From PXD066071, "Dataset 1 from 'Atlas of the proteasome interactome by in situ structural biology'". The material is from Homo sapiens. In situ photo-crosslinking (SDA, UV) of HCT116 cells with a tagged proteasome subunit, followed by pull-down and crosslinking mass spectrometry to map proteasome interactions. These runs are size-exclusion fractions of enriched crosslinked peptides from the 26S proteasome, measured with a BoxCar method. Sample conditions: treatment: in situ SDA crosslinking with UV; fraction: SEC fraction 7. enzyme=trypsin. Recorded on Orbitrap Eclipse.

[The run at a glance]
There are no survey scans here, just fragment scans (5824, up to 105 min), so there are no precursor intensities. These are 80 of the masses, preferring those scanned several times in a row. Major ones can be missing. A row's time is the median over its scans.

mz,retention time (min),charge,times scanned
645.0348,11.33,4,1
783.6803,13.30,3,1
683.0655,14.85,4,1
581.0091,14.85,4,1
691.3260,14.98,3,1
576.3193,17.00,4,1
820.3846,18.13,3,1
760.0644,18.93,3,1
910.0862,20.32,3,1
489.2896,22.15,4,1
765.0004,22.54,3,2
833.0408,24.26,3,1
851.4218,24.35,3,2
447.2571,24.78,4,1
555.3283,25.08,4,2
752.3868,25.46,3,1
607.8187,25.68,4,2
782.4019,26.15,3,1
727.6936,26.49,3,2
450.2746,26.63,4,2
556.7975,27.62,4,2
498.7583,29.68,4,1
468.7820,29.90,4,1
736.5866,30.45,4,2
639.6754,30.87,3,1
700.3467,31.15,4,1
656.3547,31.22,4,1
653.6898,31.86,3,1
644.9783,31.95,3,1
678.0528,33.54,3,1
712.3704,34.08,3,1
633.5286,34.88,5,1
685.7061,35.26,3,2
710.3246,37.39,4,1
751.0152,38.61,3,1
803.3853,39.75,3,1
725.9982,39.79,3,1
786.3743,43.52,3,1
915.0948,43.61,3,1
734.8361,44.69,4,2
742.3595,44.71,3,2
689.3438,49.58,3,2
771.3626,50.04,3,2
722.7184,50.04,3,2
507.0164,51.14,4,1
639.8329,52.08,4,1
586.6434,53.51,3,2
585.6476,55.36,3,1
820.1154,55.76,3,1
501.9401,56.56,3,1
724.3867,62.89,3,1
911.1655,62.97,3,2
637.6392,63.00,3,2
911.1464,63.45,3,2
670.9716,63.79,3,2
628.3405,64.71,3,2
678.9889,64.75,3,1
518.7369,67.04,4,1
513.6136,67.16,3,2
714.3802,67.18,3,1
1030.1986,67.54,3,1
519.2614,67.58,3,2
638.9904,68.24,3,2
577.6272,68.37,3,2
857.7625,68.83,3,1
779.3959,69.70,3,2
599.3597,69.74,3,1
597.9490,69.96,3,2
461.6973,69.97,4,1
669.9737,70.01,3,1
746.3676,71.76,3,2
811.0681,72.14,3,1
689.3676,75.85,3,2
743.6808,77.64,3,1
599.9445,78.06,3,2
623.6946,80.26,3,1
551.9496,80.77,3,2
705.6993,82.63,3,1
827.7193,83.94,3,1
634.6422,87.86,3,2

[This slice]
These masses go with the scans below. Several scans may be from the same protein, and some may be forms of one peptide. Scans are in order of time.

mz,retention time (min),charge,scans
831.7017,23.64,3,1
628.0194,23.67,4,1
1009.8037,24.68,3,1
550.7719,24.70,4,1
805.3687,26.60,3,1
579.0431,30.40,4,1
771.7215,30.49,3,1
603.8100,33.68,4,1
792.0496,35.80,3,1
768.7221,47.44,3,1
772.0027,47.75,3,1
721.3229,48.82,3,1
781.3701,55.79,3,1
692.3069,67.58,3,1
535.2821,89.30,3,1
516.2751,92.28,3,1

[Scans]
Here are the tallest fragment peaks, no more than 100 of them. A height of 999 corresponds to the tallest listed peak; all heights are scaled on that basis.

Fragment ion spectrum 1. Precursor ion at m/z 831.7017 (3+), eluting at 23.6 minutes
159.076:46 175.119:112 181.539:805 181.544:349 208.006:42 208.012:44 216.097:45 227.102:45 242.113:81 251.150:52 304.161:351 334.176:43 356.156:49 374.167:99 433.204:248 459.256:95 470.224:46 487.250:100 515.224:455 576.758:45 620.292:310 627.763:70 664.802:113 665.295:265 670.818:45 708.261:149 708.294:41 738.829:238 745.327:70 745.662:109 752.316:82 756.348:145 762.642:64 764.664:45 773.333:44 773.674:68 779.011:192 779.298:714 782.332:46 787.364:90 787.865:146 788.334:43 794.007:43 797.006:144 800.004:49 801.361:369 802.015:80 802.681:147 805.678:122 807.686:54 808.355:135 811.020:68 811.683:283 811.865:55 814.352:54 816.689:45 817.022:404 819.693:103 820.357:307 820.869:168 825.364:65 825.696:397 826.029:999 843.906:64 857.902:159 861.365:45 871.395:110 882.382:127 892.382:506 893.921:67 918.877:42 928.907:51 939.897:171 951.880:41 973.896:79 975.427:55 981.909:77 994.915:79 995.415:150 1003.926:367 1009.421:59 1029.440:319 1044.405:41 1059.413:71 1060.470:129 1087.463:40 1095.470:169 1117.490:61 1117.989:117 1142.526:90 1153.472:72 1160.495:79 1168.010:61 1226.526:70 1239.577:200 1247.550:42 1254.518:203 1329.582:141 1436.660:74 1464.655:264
Interpreted peaks:
175.12  y1 +R
304.16  y2 +E
433.20  y3 +E
708.26  y5 +C(cam)D
779.30  y6 +A
892.38  y7 +L
1029.44  y8 +H
515.22  y8++
1142.53  y9 +L
1239.58  y10 +P
620.29  y10++
670.82  y11++ +T
756.35  y13++ +GN
820.87  y14++ +E
871.40  y15++ +T
939.90  y16++ +D(na)
1003.93  y17++ +Q
1060.47  y18++ +I
1117.49  y19++ +N
745.33  y19+++
1168.01  y20++ +T
779.01  y20+++
159.08  b2 +AS
374.17  b4 +TN
487.25  b5 +I
752.32  b7 +QD(na)
1153.47  b11
1254.52  b12 +T
1464.66  b14 +PL
801.36  b15++ +H
857.90  b16++ +L
1095.47  b20++
1436.66  y12-H2O
811.87  y14-H2O++
994.92  y17-H2O++
995.42  y17-NH3++
242.11  b3-H2O
356.16  b4-H2O
470.22  b5-NH3
459.26  a5
1226.53  a12
825.70  precursor-H2O+++
826.03  precursor-NH3+++
216.10  internal TN
251.15  internal LH
745.66  y19+++ 13C
1117.99  y19++ 13C
Possible peptides:
- ASTNIQDTEGNTPLHLAC(cam)DEER with a sodium ion in place of a proton (+21.982 Da) (unlocalised) | 90%
Protein: 26S proteasome non-ATPase regulatory subunit 10 (PSMD10, O75832)

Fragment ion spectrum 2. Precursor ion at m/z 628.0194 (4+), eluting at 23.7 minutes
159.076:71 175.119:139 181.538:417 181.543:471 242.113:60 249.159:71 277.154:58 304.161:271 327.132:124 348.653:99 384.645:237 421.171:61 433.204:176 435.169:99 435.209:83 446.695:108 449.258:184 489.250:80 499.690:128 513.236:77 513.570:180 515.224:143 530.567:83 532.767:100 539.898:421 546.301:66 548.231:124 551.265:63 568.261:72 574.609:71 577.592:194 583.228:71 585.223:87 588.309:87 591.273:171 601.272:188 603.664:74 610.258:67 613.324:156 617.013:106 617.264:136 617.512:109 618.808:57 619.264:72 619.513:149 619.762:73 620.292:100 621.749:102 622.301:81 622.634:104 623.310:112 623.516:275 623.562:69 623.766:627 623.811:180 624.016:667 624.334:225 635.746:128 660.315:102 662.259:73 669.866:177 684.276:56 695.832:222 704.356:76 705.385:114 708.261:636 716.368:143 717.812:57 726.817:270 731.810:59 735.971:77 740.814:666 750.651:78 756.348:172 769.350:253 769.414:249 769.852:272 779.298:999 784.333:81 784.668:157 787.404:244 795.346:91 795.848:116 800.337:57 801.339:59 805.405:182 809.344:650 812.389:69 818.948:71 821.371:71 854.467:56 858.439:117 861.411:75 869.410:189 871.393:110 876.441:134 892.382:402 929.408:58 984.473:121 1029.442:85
Relative to scan 1, the neutral mass is about 15.97 Da heavier. Shared peaks include scan 1's y5, y6, y7, y8, y8++, y10++, y13++ and y15++. Moved by the same mass, divided by the ion's charge: that scan's b15++ to 809.34, y19+++ to 750.65, y20+++ to 784.33.
Interpreted peaks:
175.12  y1 +R
304.16  y2 +E
433.20  y3 +E
548.23  y4 +D
708.26  y5 +C(cam)
779.30  y6 +A
892.38  y7 +L
446.70  y7++
1029.44  y8 +H
515.22  y8++
620.29  y10++ +PL
756.35  y13++ +GNT
871.39  y15++ +TE
750.65  y19+++
784.33  y20+++ +T
610.26  y21++++ +S
159.08  b2 +AS
809.34  b15++
242.11  b3-H2O
800.34  b15-H2O++
623.52  precursor-H2O++++
623.77  precursor-NH3++++
624.02  precursor-NH3++++ 13C
784.67  y20+++ 13C
Possible peptides:
- ASTNIQDTEGNTPLHLAC(cam)DEER + a calcium ion in place of two protons (+37.947 Da) (site open) | 90%
Protein: 26S proteasome non-ATPase regulatory subunit 10 (PSMD10, O75832)

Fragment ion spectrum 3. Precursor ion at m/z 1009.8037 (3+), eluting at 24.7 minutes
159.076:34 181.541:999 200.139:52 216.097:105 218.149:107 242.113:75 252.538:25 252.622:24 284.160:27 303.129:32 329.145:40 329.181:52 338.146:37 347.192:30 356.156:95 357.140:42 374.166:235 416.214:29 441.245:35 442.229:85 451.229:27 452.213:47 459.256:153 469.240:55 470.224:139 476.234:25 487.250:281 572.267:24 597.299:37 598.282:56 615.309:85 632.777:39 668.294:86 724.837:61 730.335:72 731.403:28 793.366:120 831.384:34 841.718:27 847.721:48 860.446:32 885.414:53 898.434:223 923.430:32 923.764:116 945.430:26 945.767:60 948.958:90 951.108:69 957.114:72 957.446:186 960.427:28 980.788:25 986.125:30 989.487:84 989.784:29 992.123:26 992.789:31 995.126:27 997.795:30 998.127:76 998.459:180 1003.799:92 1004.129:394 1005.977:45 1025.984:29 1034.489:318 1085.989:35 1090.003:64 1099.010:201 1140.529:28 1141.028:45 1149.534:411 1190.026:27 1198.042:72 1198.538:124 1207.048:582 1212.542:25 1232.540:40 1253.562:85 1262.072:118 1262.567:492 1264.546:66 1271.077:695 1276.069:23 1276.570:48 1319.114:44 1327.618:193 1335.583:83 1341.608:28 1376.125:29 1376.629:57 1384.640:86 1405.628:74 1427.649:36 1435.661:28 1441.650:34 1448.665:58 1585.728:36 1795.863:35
Compared with scan 2, this peptide measures about 518.34 Da heavier. The peaks in common include that scan's b2. Moved by the same mass, divided by the ion's charge: scan 2's y19+++ to 923.43 (y24+++ here), y20+++ to 957.11 (y25+++ here).
Interpreted peaks:
218.15  y2 +AK
347.19  y3 +E
476.23  y4 +E
731.40  y6 +RV
860.45  y7 +E
989.49  y8 +E
1264.55  y10 +C(cam)D
632.78  y10++
1335.58  y11 +A
668.29  y11++
1448.67  y12 +L
724.84  y12++
1585.73  y13 +H
793.37  y13++
1795.86  y15 +PL
898.43  y15++
948.96  y16++ +T
1005.98  y17++ +N
1034.49  y18++ +G
1099.01  y19++ +E
1149.53  y20++ +T
1207.05  y21++ +D
1271.08  y22++ +Q
1327.62  y23++ +I
1384.64  y24++ +N
923.43  y24+++
957.11  y25+++ +T
986.13  y26+++ +S
159.08  b2 +AS
374.17  b4 +TN
487.25  b5 +I
615.31  b6 +Q
730.34  b7 +D
831.38  b8 +T
960.43  b9 +E
1232.54  b12 +GNT
1405.63  b25++
200.14  y2-H2O
329.18  y3-H2O
1025.98  y18-NH3++
1090.00  y19-H2O++
1140.53  y20-H2O++
1141.03  y20-NH3++
1198.04  y21-H2O++
1198.54  y21-NH3++
1262.07  y22-H2O++
1262.57  y22-NH3++
1319.11  y23-NH3++
1376.13  y24-NH3++
242.11  b3-H2O
356.16  b4-H2O
357.14  b4-NH3
469.24  b5-H2O
470.22  b5-NH3
597.30  b6-H2O
598.28  b6-NH3
459.26  a5
1003.80  precursor-H2O+++
1004.13  precursor-NH3+++
216.10  internal TN
303.13  internal STN
416.21  internal STNI
957.45  y25+++ 13C
1376.63  y24-NH3++ 13C
Possible peptides:
- ASTNIQDTEGNTPLHLAC(cam)DEERVEEAK | 99%
Protein: 26S proteasome non-ATPase regulatory subunit 10 (PSMD10, O75832)

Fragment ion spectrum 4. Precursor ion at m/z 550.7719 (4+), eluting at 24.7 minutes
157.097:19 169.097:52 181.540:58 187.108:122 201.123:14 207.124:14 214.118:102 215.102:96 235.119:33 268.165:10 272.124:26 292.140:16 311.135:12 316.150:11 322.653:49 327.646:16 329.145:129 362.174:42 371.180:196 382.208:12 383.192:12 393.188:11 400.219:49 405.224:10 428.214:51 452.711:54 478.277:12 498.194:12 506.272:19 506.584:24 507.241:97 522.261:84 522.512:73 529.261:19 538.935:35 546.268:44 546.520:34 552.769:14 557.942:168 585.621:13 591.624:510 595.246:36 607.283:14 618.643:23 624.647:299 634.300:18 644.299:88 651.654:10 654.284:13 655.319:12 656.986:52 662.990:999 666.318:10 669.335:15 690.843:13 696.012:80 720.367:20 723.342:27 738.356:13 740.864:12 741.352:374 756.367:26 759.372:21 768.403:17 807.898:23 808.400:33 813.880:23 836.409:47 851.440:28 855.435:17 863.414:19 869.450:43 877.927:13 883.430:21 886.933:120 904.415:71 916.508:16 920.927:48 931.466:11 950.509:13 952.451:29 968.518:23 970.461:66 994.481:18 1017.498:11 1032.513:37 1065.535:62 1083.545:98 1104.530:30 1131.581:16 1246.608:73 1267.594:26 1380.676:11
Interpreted peaks:
507.24  y5
644.30  y6 +H
322.65  y6++
741.35  y7 +P
371.18  y7++
904.42  y8 +Y
452.71  y8++
1017.50  y9 +I
1104.53  y10 +S
552.77  y10++
1267.59  y11 +Y
634.30  y11++
1380.68  y12 +L
690.84  y12++
759.37  y13++ +H
506.58  y13+++
807.90  y14++ +P
538.94  y14+++
836.41  y15++ +G
557.94  y15+++
886.93  y16++ +T
591.62  y16+++
624.65  y17+++ +V
662.99  y18+++ +D
696.01  y19+++ +V
522.26  y19++++
214.12  b3 +GGV
329.15  b4 +D
428.21  b5 +V
529.26  b6 +T
723.34  y7-H2O
362.17  y7-H2O++
877.93  y16-H2O++
311.14  b4-H2O
400.22  a5
546.27  precursor-H2O++++
546.52  precursor-NH3++++
157.10  internal GV
187.11  internal VD-CO
201.12  internal VT
207.12  internal PH-CO
215.10  internal VD
235.12  internal PH
272.12  internal GVD
292.14  internal GPH
316.15  internal DVT
393.19  internal TGPH
405.22  internal GPHL
595.25  internal PHGSTD
522.51  y19++++ 13C
808.40  y14++ 13C
Possible peptides:
- GGVDVTGPHLYSIYPHGSTDK | 99%
Protein: Proteasome subunit beta type-7 (PSMB7, Q99436)

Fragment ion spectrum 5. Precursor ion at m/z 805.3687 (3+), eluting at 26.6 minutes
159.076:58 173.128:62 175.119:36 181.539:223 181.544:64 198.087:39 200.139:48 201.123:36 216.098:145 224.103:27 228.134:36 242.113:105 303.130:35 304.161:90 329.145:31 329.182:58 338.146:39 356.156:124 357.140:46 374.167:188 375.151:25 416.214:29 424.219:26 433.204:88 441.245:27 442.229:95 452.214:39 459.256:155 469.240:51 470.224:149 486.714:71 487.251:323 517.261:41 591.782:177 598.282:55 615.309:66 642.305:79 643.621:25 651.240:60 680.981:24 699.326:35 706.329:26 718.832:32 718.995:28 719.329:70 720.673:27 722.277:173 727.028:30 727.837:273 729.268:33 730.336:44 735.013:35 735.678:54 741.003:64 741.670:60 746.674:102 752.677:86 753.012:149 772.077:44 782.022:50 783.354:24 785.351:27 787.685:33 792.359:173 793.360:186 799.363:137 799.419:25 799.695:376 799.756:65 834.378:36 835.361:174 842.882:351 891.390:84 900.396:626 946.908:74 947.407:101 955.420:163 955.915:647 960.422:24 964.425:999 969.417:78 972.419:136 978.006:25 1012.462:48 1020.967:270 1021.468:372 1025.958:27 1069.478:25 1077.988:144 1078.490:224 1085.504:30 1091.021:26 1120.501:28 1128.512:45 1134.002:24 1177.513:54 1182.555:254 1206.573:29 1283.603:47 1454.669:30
Compared with scan 1, the neutral mass is about 79.00 Da lighter. Recurring here: that scan's b2, b4, b5, y1, y2 and y3. Shifted by that mass, divided by the ion's charge: scan 1's y16++ to 900.40, y17++ to 964.43, y18++ to 1020.97, y19++ to 1077.99, y19+++ to 719.00.
Interpreted peaks:
175.12  y1 +R
304.16  y2 +E
433.20  y3 +E
651.24  y5 +CD
722.28  y6 +A
835.36  y7 +L
972.42  y8 +H
486.71  y8++
1085.50  y9 +L
1182.56  y10 +P
591.78  y10++
1283.60  y11 +T
642.31  y11++
699.33  y12++ +N
1454.67  y13 +G
727.84  y13++
792.36  y14++ +E
842.88  y15++ +T
900.40  y16++ +D
964.43  y17++ +Q
1020.97  y18++ +I
1077.99  y19++ +N
719.00  y19+++
1128.51  y20++ +T
752.68  y20+++
159.08  b2 +AS
374.17  b4 +TN
487.25  b5 +I
615.31  b6 +Q
730.34  b7 +D
960.42  b9 +TE
1120.50  b21++
718.83  y13-H2O++
719.33  y13-NH3++
783.35  y14-H2O++
891.39  y16-H2O++
955.42  y17-H2O++
955.92  y17-NH3++
1012.46  y18-NH3++
1069.48  y19-NH3++
242.11  b3-H2O
356.16  b4-H2O
357.14  b4-NH3
469.24  b5-H2O
470.22  b5-NH3
598.28  b6-NH3
459.26  a5
799.36  precursor-H2O+++
799.70  precursor-NH3+++
198.09  internal TN-H2O
200.14  internal NI-CO
216.10  internal TN
228.13  internal NI
303.13  internal STN
329.18  internal TNI
416.21  internal STNI
753.01  y20+++ 13C
1021.47  y18++ 13C
1078.49  y19++ 13C
Possible peptides:
- ASTNIQDTEGNTPLHLACDEER | 99%
Protein: 26S proteasome non-ATPase regulatory subunit 10 (PSMD10, O75832)

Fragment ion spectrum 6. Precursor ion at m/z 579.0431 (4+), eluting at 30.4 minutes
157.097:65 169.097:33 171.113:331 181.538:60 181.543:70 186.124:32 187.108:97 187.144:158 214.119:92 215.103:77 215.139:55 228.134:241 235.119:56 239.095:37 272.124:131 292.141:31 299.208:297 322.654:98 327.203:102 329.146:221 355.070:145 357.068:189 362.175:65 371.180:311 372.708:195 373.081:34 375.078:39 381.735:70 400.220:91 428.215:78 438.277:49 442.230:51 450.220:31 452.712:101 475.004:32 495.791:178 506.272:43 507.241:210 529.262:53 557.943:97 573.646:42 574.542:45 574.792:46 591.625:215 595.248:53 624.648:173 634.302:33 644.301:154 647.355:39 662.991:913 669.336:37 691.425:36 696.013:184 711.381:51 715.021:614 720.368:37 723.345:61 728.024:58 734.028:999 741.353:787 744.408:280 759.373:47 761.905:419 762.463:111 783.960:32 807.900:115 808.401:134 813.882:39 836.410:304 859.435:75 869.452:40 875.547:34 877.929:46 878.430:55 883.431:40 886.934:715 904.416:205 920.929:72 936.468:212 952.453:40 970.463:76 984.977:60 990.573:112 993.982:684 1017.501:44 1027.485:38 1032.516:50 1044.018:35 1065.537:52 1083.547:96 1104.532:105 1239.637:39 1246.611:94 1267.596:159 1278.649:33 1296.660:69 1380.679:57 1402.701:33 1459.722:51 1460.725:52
Relative to scan 4, the neutral mass is about 113.08 Da heavier. Recurring here: scan 4's y14++, y15++, y15+++, y16++, y16+++, y17+++, y18+++ and y19+++. Shifted by that mass: that scan's b3 to 327.20 (b4 here), b4 to 442.23 (b5 here).
Interpreted peaks:
450.22  y4
507.24  y5 +G
644.30  y6 +H
322.65  y6++
741.35  y7 +P
371.18  y7++
904.42  y8 +Y
452.71  y8++
1017.50  y9 +I
1104.53  y10 +S
1267.60  y11 +Y
634.30  y11++
1380.68  y12 +L
759.37  y13++ +H
807.90  y14++ +P
836.41  y15++ +G
557.94  y15+++
886.93  y16++ +T
591.63  y16+++
936.47  y17++ +V
624.65  y17+++
993.98  y18++ +D
662.99  y18+++
696.01  y19+++ +V
715.02  y20+++ +G
734.03  y21+++ +G
171.11  b2 +LG
228.13  b3 +G
327.20  b4 +V
442.23  b5 +D
1296.66  b13
723.35  y7-H2O
362.18  y7-H2O++
877.93  y16-H2O++
984.98  y18-H2O++
1278.65  b13-H2O
299.21  a4
574.54  precursor-H2O++++
574.79  precursor-NH3++++
157.10  internal GV
187.11  internal VD-CO
214.12  internal GGV
215.10  internal VD
235.12  internal PH
272.12  internal GVD
292.14  internal GPH
329.15  internal GGVD
595.25  internal PHGSTD
711.38  internal PHLYSI
808.40  y14++ 13C
878.43  y16-H2O++ 13C
Possible peptides:
- LGGVDVTGPHLYSIYPHGSTDK | 99%
Protein: Proteasome subunit beta type-7 (PSMB7, Q99436)

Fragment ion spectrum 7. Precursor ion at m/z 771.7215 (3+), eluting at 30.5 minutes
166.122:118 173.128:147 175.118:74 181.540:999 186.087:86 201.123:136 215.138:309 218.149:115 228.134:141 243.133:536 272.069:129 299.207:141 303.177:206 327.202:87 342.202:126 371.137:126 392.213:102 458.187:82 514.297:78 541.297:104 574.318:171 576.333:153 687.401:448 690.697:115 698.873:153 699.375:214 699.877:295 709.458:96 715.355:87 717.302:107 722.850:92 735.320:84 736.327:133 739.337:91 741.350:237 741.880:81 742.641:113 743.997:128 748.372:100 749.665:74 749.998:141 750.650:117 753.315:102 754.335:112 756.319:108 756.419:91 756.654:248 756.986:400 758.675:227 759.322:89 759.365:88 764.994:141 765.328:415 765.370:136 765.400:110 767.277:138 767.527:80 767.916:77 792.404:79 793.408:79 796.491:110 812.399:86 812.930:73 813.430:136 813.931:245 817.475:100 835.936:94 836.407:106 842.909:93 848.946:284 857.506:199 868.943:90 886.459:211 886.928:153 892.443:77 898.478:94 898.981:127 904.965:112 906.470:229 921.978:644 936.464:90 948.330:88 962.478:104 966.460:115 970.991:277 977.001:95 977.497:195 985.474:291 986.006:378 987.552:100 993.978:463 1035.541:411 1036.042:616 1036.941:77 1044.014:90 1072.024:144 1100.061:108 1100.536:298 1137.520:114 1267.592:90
Same neutral mass as scan 6, in a different charge state and at about the same time. Shared peaks include that scan's b4, y7, y11, y13++, y15++, y16++, y17++ and y18++.
Interpreted peaks:
741.35  y7
1267.59  y11
759.37  y13++ +HL
836.41  y15++ +GP
886.93  y16++ +T
936.46  y17++ +V
993.98  y18++ +D
1072.02  y20++ +GV
1100.54  y21++ +G
228.13  b3 +LGG
327.20  b4 +V
541.30  b6 +DV
985.47  y18-NH3++
299.21  a4
Possible peptides:
- LGGVDVTGPHLYSIYPHGSTDK | 90%
Protein: Proteasome subunit beta type-7 (PSMB7, Q99436)

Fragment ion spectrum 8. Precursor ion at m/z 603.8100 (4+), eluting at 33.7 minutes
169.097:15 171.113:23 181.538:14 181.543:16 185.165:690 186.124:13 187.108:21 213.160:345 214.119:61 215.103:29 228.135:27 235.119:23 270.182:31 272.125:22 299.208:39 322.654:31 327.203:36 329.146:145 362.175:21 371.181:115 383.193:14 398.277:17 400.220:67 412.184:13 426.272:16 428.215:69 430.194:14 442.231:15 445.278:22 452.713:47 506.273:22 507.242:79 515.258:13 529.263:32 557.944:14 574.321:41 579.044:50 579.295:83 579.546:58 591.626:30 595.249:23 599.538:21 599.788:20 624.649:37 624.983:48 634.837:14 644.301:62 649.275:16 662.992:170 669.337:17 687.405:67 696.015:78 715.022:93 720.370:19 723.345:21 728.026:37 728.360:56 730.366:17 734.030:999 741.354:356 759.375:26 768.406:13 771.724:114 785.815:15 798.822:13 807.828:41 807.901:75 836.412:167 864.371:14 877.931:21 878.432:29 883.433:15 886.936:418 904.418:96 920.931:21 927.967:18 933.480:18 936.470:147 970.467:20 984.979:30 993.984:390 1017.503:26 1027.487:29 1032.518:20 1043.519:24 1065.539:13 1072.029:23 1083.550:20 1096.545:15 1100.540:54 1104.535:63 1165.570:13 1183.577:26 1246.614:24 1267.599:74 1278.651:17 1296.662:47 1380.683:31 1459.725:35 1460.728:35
Against scan 6, the neutral mass is about 99.07 Da heavier. The peaks in common include scan 6's y16+++, y17++, y17+++, y18++, y18+++, y19+++, y20+++ and y21+++. Moved by the same mass: scan 6's b2 to 270.18 (b3 here), b3 to 327.20 (b4 here), b4 to 426.27 (b5 here).
Interpreted peaks:
507.24  y5
644.30  y6 +H
322.65  y6++
741.35  y7 +P
371.18  y7++
904.42  y8 +Y
452.71  y8++
1017.50  y9 +I
1104.54  y10 +S
1267.60  y11 +Y
1380.68  y12 +L
759.38  y13++ +H
807.90  y14++ +P
836.41  y15++ +G
557.94  y15+++
886.94  y16++ +T
591.63  y16+++
936.47  y17++ +V
624.65  y17+++
993.98  y18++ +D
662.99  y18+++
1043.52  y19++ +V
696.02  y19+++
1072.03  y20++ +G
715.02  y20+++
1100.54  y21++ +G
734.03  y21+++
771.72  y22+++ +L
579.04  y22++++
213.16  b2 +VL
270.18  b3 +G
327.20  b4 +G
426.27  b5 +V
723.35  y7-H2O
362.18  y7-H2O++
877.93  y16-H2O++
984.98  y18-H2O++
185.17  a2
299.21  a4
398.28  a5
171.11  internal LG
187.11  internal VD-CO
214.12  internal GGV
215.10  internal VD
228.14  internal LGG
235.12  internal PH
272.13  internal GVD
329.15  internal GGVD
595.25  internal PHGSTD
579.30  y22++++ 13C
579.55  y22++++ 13C2
624.98  y17+++ 13C
878.43  y16-H2O++ 13C
Possible peptides:
- VLGGVDVTGPHLYSIYPHGSTDK | 99%
Protein: Proteasome subunit beta type-7 (PSMB7, Q99436)

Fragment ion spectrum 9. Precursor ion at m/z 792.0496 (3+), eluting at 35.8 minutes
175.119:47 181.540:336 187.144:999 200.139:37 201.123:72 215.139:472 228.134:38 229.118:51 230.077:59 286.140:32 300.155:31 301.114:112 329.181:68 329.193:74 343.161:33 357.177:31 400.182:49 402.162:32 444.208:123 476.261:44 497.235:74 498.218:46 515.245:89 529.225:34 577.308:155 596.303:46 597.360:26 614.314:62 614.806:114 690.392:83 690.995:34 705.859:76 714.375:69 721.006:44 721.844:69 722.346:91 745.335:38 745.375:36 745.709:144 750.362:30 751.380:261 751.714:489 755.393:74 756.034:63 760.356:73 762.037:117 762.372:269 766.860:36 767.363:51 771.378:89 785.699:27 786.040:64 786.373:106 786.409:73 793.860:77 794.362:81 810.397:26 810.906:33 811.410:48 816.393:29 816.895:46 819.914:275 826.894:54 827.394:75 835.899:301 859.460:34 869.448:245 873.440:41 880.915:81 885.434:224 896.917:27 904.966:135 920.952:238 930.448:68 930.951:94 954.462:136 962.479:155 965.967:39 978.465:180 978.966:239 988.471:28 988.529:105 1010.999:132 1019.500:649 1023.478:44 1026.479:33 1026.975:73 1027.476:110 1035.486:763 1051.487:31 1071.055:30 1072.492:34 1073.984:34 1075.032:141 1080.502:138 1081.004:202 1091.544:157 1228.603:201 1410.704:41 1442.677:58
Interpreted peaks: no assignments
Possible peptides: none found

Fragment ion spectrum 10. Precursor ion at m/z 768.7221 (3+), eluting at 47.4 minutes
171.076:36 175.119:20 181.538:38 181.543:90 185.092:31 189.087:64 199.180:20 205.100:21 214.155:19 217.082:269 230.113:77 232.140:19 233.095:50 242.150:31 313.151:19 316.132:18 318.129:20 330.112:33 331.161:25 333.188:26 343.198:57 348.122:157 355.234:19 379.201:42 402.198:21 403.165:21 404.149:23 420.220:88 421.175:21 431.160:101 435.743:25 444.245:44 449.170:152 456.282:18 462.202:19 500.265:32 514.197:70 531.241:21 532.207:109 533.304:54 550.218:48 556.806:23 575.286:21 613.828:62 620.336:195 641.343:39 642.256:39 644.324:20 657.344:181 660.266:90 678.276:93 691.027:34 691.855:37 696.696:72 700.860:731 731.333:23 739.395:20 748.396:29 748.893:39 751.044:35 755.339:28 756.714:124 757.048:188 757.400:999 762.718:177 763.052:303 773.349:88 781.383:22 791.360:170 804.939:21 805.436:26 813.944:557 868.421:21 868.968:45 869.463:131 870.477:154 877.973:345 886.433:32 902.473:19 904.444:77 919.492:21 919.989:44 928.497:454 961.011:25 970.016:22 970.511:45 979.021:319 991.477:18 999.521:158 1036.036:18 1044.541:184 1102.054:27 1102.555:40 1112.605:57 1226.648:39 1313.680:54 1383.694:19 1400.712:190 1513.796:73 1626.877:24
Interpreted peaks:
175.12  y1 +R
232.14  y2 +G
333.19  y3 +T
420.22  y4 +S
533.30  y5 +L
620.34  y6 +S
757.40  y7 +H
379.20  y7++
870.48  y8 +L
435.74  y8++
999.52  y9 +E
500.27  y9++
1112.61  y10 +L
556.81  y10++
1226.65  y11 +N
613.83  y11++
1313.68  y12 +S
657.34  y12++
1400.71  y13 +S
700.86  y13++
1513.80  y14 +I
1626.88  y15 +L
813.94  y15++
877.97  y16++ +Q
928.50  y17++ +T
979.02  y18++ +T
1044.54  y19++ +M
696.70  y19+++
1102.05  y20++ +D
217.08  b2 +TD
348.12  b3 +M
449.17  b4 +T
550.22  b5 +T
678.28  b6 +Q
791.36  b7 +L
904.44  b8 +I
991.48  b9 +S
886.43  b16++
1383.69  y13-NH3
691.86  y13-H2O++
748.40  y14-H2O++
748.89  y14-NH3++
804.94  y15-H2O++
805.44  y15-NH3++
868.97  y16-H2O++
869.46  y16-NH3++
919.49  y17-H2O++
919.99  y17-NH3++
970.02  y18-H2O++
970.51  y18-NH3++
1036.04  y19-NH3++
330.11  b3-H2O
431.16  b4-H2O
532.21  b5-H2O
660.27  b6-H2O
773.35  b7-H2O
189.09  a2
421.18  a4
762.72  precursor-H2O+++
763.05  precursor-NH3+++
205.10  internal MT-CO
214.16  internal QL-CO
230.11  internal TQ
233.10  internal MT
242.15  internal QL
313.15  internal TTQ-H2O
331.16  internal TTQ
343.20  internal TQL
355.23  internal QLI
402.20  internal ISSN
444.25  internal TTQL
456.28  internal TQLI
462.20  internal MTTQ
1102.56  y20++ 13C
Possible peptides:
- TDMTTQLISSNLELHSLSTGR | 99%
Protein: Proteasome subunit beta type-7 (PSMB7, Q99436)

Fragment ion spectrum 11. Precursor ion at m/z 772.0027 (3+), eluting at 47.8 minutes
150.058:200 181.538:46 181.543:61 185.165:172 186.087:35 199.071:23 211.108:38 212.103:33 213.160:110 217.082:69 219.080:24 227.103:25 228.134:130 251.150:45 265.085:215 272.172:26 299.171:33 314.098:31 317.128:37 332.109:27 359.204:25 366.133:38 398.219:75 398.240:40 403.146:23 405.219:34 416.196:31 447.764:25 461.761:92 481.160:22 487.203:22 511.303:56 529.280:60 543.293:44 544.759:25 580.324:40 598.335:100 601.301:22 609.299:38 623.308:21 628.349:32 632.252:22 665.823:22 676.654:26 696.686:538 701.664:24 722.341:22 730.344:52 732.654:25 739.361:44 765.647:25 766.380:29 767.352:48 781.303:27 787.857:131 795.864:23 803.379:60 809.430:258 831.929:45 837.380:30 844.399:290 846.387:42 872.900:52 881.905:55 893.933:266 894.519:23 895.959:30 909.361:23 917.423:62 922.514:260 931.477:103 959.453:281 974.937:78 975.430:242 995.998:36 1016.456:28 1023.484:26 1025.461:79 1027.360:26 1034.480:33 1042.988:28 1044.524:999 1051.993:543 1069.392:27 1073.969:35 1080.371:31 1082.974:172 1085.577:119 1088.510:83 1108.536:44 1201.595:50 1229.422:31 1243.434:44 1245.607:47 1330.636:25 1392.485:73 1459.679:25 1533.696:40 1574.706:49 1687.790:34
Interpreted peaks:
150.06  y1 +M
265.09  y2 +D
366.13  y3 +T
481.16  y4 +D
781.30  y8
909.36  y10 +GA
1069.39  y11 +C(cam)
1229.42  y12 +C(cam)
1392.49  y13 +Y
251.15  b2 +IH
398.22  b3 +F
511.30  b4 +I
598.34  b5 +S
809.43  b7 +PN
405.22  b7++
922.51  b8 +I
461.76  b8++
1085.58  b9 +Y
543.29  b9++
1245.61  b10 +C(cam)
623.31  b10++
1533.70  b13 +C(cam)GA
767.35  b13++
795.86  b14++ +G
846.39  b15++ +T
881.91  b16++ +A
917.42  b17++ +A
974.94  b18++ +D
1025.46  b19++ +T
1082.97  b20++ +D
580.32  b5-H2O
837.38  b15-H2O++
872.90  b16-H2O++
1016.46  b19-H2O++
1073.97  b20-H2O++
894.52  a8
186.09  internal GAG
314.10  internal DTD-H2O
332.11  internal DTD
403.15  internal ADTD
Possible peptides:
- IHFISPNIYC(cam)C(cam)GAGTAADTDM | 99%
Protein: Proteasome subunit beta type-7 (PSMB7, Q99436)

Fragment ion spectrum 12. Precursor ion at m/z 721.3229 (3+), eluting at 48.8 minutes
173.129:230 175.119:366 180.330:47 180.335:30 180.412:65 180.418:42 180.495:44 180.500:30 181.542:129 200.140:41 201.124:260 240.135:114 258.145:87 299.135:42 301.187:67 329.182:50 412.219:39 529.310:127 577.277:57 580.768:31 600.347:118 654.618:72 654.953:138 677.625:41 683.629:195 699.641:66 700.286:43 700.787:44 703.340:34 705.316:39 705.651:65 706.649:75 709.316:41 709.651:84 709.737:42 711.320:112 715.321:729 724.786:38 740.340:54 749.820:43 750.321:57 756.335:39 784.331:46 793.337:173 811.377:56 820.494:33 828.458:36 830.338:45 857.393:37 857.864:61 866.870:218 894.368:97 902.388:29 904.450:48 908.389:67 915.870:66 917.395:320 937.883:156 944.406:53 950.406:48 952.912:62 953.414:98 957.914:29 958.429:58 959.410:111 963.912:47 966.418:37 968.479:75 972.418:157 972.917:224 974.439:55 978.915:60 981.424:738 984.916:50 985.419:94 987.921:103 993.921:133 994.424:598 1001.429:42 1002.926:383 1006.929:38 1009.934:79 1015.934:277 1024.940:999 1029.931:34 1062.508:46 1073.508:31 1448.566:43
Interpreted peaks: no assignments
Possible peptides: unidentified

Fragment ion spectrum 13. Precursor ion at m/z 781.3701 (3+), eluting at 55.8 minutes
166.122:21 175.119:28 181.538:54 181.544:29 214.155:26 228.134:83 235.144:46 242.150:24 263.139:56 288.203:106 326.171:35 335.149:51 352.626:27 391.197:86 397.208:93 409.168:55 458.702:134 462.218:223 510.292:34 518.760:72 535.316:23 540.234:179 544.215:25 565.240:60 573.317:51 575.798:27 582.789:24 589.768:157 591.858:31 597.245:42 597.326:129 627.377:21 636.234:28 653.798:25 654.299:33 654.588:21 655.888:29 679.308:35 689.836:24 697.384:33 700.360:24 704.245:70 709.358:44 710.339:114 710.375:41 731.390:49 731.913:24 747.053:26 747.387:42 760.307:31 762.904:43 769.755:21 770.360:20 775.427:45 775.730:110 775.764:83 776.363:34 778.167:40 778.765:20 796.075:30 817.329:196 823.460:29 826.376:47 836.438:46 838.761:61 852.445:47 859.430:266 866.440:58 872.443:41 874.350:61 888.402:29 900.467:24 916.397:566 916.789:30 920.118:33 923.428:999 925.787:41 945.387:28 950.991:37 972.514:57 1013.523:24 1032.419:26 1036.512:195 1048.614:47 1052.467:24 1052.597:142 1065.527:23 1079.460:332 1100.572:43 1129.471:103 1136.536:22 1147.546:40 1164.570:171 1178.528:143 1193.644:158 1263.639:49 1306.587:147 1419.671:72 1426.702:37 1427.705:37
Interpreted peaks:
175.12  y1 +R
288.20  y2 +L
679.31  y5 +M(ox)ED
826.38  y6 +F
923.43  y7 +P
462.22  y7++
1036.51  y8 +L
518.76  y8++
1164.57  y9 +Q
582.79  y9++
1263.64  y10 +V
1426.70  y11 +Y
544.22  b4
704.25  b5 +C(cam)
352.63  b5++
817.33  b6 +L
409.17  b6++
916.40  b7 +V
458.70  b7++
1079.46  b8 +Y
540.23  b8++
1178.53  b9 +V
589.77  b9++
1306.59  b10 +Q
653.80  b10++
1419.67  b11 +L
710.34  b11++
859.43  y7-CH4SO
972.51  y8-CH4SO
1100.57  y9-CH4SO
1147.55  y9-NH3
888.40  a7
214.16  internal QL-CO
228.13  internal VQ
235.14  internal VY-CO
242.15  internal QL
263.14  internal VY
391.20  internal YVQ
636.23  internal PFM(ox)ED
654.30  b10++ 13C
1427.71  y11 13C
Possible peptides:
- HNYEC(cam)LVYVQLPFM(ox)EDLR | 99%
Protein: X-ray repair cross-complementing protein 5 (XRCC5, P13010)

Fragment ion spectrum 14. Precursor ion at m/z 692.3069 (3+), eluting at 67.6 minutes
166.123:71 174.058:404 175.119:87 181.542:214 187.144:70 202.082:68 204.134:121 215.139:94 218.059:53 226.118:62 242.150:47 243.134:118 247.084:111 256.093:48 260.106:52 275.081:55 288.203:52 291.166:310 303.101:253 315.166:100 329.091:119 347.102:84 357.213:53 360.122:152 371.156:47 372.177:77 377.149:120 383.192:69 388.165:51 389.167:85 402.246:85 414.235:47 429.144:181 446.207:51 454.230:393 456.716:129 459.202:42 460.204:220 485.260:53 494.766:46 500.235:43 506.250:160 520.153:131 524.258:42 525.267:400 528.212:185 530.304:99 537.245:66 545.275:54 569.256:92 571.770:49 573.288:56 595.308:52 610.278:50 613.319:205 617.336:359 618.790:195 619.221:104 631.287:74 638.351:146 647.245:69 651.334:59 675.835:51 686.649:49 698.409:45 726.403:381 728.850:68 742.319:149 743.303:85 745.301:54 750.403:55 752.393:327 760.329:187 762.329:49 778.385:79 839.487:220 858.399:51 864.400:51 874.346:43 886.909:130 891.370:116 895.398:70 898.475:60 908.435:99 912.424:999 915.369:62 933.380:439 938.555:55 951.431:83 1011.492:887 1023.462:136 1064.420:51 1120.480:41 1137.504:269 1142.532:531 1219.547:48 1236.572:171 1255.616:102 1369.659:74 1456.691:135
Interpreted peaks:
204.13  y2 +GK
291.17  y3 +S
454.23  y4 +Y
525.27  y5 +A
638.35  y6 +L
752.39  y7 +N
912.42  y8 +C(cam)
456.72  y8++
1011.49  y9 +V
506.25  y9++
1142.53  y10 +M
571.77  y10++
1255.62  y11 +L
1369.66  y12 +N
1456.69  y13 +S
728.85  y13++
778.39  y14++ +V
858.40  y15++ +C(cam)
886.91  y16++ +G
951.43  y17++ +E
174.06  b1 +(ac)-M
303.10  b2 +E
360.12  b3 +G
520.15  b4 +C(cam)
619.22  b5 +V
933.38  b8 +SNL
1064.42  b9 +M
895.40  y8-NH3
915.37  b8-H2O
202.08  internal SN
218.06  internal GC(cam)
247.08  internal C(cam)N-CO
260.11  internal C(cam)V
275.08  internal C(cam)N
315.17  internal SNL
329.09  internal EGC(cam)-H2O
347.10  internal EGC(cam)
388.17  internal C(cam)NL
414.24  internal VSNL
446.21  internal SNLM
459.20  internal C(cam)NLA
Possible peptides:
- (ac)-MEGC(cam)VSNLMVC(cam)NLAYSGK | 99%
Protein: 26S proteasome non-ATPase regulatory subunit 10 (PSMD10, O75832)

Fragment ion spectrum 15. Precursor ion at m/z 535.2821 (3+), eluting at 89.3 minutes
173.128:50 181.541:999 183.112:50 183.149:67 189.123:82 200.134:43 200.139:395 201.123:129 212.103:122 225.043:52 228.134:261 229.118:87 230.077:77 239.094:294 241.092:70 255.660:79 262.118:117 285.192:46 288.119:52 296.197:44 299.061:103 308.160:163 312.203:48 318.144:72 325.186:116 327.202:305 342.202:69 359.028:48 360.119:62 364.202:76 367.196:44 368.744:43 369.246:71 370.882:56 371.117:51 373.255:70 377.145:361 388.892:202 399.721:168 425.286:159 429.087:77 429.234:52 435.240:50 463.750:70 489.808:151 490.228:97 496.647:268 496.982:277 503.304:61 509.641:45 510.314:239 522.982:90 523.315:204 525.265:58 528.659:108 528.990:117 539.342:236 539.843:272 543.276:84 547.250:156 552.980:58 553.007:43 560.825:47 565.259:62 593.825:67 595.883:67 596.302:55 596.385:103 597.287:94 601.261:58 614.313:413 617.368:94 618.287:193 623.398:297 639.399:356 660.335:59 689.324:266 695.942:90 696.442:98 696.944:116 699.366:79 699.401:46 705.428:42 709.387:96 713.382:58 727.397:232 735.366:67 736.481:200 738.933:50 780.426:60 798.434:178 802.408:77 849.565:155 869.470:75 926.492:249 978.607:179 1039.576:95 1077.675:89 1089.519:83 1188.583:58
Interpreted peaks:
189.12  y2 +LG
565.26  y5 +FND
735.37  y7 +GI
228.13  b2 +NL
327.20  b3 +V
543.28  b5 +SE
614.31  b6 +A
727.40  b7 +I
798.43  b8 +A
869.47  b9 +A
926.49  b10 +G
1039.58  b11 +I
547.25  y5-H2O
660.34  y6-H2O
525.27  b5-H2O
596.30  b6-H2O
597.29  b6-NH3
709.39  b7-H2O
780.43  b8-H2O
200.14  a2
699.40  a7
288.12  internal SEA
377.15  internal FND
429.23  internal LVSE
490.23  internal IFND
Possible peptides:
- NLVSEAIAAGIFNDLG | 99%
Protein: Proteasome subunit beta type-7 (PSMB7, Q99436)

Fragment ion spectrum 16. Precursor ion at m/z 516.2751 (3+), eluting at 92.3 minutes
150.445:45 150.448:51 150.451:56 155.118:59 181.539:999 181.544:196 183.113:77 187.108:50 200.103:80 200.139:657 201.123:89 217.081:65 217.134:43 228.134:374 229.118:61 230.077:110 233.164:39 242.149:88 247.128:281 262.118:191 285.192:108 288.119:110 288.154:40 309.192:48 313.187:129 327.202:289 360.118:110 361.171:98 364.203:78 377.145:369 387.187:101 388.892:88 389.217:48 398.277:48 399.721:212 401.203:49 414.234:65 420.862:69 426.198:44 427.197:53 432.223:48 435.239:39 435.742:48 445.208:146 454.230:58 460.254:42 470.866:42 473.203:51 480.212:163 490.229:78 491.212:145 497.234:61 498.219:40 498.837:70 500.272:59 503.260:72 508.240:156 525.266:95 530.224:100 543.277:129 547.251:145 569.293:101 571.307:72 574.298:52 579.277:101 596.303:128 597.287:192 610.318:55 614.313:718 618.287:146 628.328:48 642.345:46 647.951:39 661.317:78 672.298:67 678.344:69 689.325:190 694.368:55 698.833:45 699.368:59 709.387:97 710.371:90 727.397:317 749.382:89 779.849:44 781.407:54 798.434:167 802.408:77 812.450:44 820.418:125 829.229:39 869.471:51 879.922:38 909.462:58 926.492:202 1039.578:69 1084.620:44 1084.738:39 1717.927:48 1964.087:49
Against scan 15, this peptide measures about 57.02 Da lighter. Shared peaks include that scan's b3, b5, b6, b7, b8, b9, b10 and b11. Moved by the same mass: that scan's y5 to 508.24 (y4 here), y7 to 678.34 (y6 here).
Interpreted peaks:
247.13  y2 +DL
361.17  y3 +N
508.24  y4 +F
678.34  y6 +GI
749.38  y7 +A
820.42  y8 +A
228.13  b2 +NL
327.20  b3 +V
414.23  b4 +S
543.28  b5 +E
614.31  b6 +A
727.40  b7 +I
798.43  b8 +A
869.47  b9 +A
926.49  b10 +G
1039.58  b11 +I
229.12  y2-H2O
490.23  y4-H2O
491.21  y4-NH3
661.32  y6-NH3
802.41  y8-H2O
309.19  b3-H2O
525.27  b5-H2O
596.30  b6-H2O
597.29  b6-NH3
709.39  b7-H2O
710.37  b7-NH3
781.41  b8-NH3
909.46  b10-NH3
200.14  a2
187.11  internal VS
200.10  internal AAG
217.08  internal SE
230.08  internal ND
242.15  internal AGI
262.12  internal FN
288.12  internal SEA
313.19  internal IAAG
377.15  internal FND
387.19  internal VSEA
389.22  internal AGIF
401.20  internal SEAI
432.22  internal GIFN
Possible peptides:
- NLVSEAIAAGIFNDL | 99%
Protein: Proteasome subunit beta type-7 (PSMB7, Q99436)

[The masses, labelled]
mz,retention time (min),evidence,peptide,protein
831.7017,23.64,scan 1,ASTNIQDTEGNTPLHLAC(cam)DEER + a sodium ion in place of a proton (+21.982 Da) (site open),PSMD10
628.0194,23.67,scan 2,ASTNIQDTEGNTPLHLAC(cam)DEER + a calcium ion in place of two protons (+37.947 Da) (site open),PSMD10
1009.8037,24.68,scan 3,ASTNIQDTEGNTPLHLAC(cam)DEERVEEAK,PSMD10
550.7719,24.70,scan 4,GGVDVTGPHLYSIYPHGSTDK,PSMB7
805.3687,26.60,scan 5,ASTNIQDTEGNTPLHLACDEER,PSMD10
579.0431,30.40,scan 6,LGGVDVTGPHLYSIYPHGSTDK,PSMB7
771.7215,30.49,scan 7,LGGVDVTGPHLYSIYPHGSTDK,PSMB7
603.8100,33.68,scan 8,VLGGVDVTGPHLYSIYPHGSTDK,PSMB7
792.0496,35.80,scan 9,unknown,-
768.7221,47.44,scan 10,TDMTTQLISSNLELHSLSTGR,PSMB7
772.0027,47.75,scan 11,IHFISPNIYC(cam)C(cam)GAGTAADTDM,PSMB7
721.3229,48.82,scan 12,unknown,-
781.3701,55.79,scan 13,HNYEC(cam)LVYVQLPFM(ox)EDLR,XRCC5
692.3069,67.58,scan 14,(ac)-MEGC(cam)VSNLMVC(cam)NLAYSGK,PSMD10
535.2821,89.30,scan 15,NLVSEAIAAGIFNDLG,PSMB7
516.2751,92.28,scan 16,NLVSEAIAAGIFNDL,PSMB7

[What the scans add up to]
- Scans 1, 2, 3, 5 and 14: 3 peptides of 26S proteasome non-ATPase regulatory subunit 10 (PSMD10, O75832). These scans cover residues 1-18 and 163-189 of its 226 residues.
- Scans 4, 6, 7, 8, 10, 11, 15 and 16: 7 peptides of Proteasome subunit beta type-7 (PSMB7, Q99436). These scans cover residues 77-115, 142-164 and 196-211 of its 277 residues.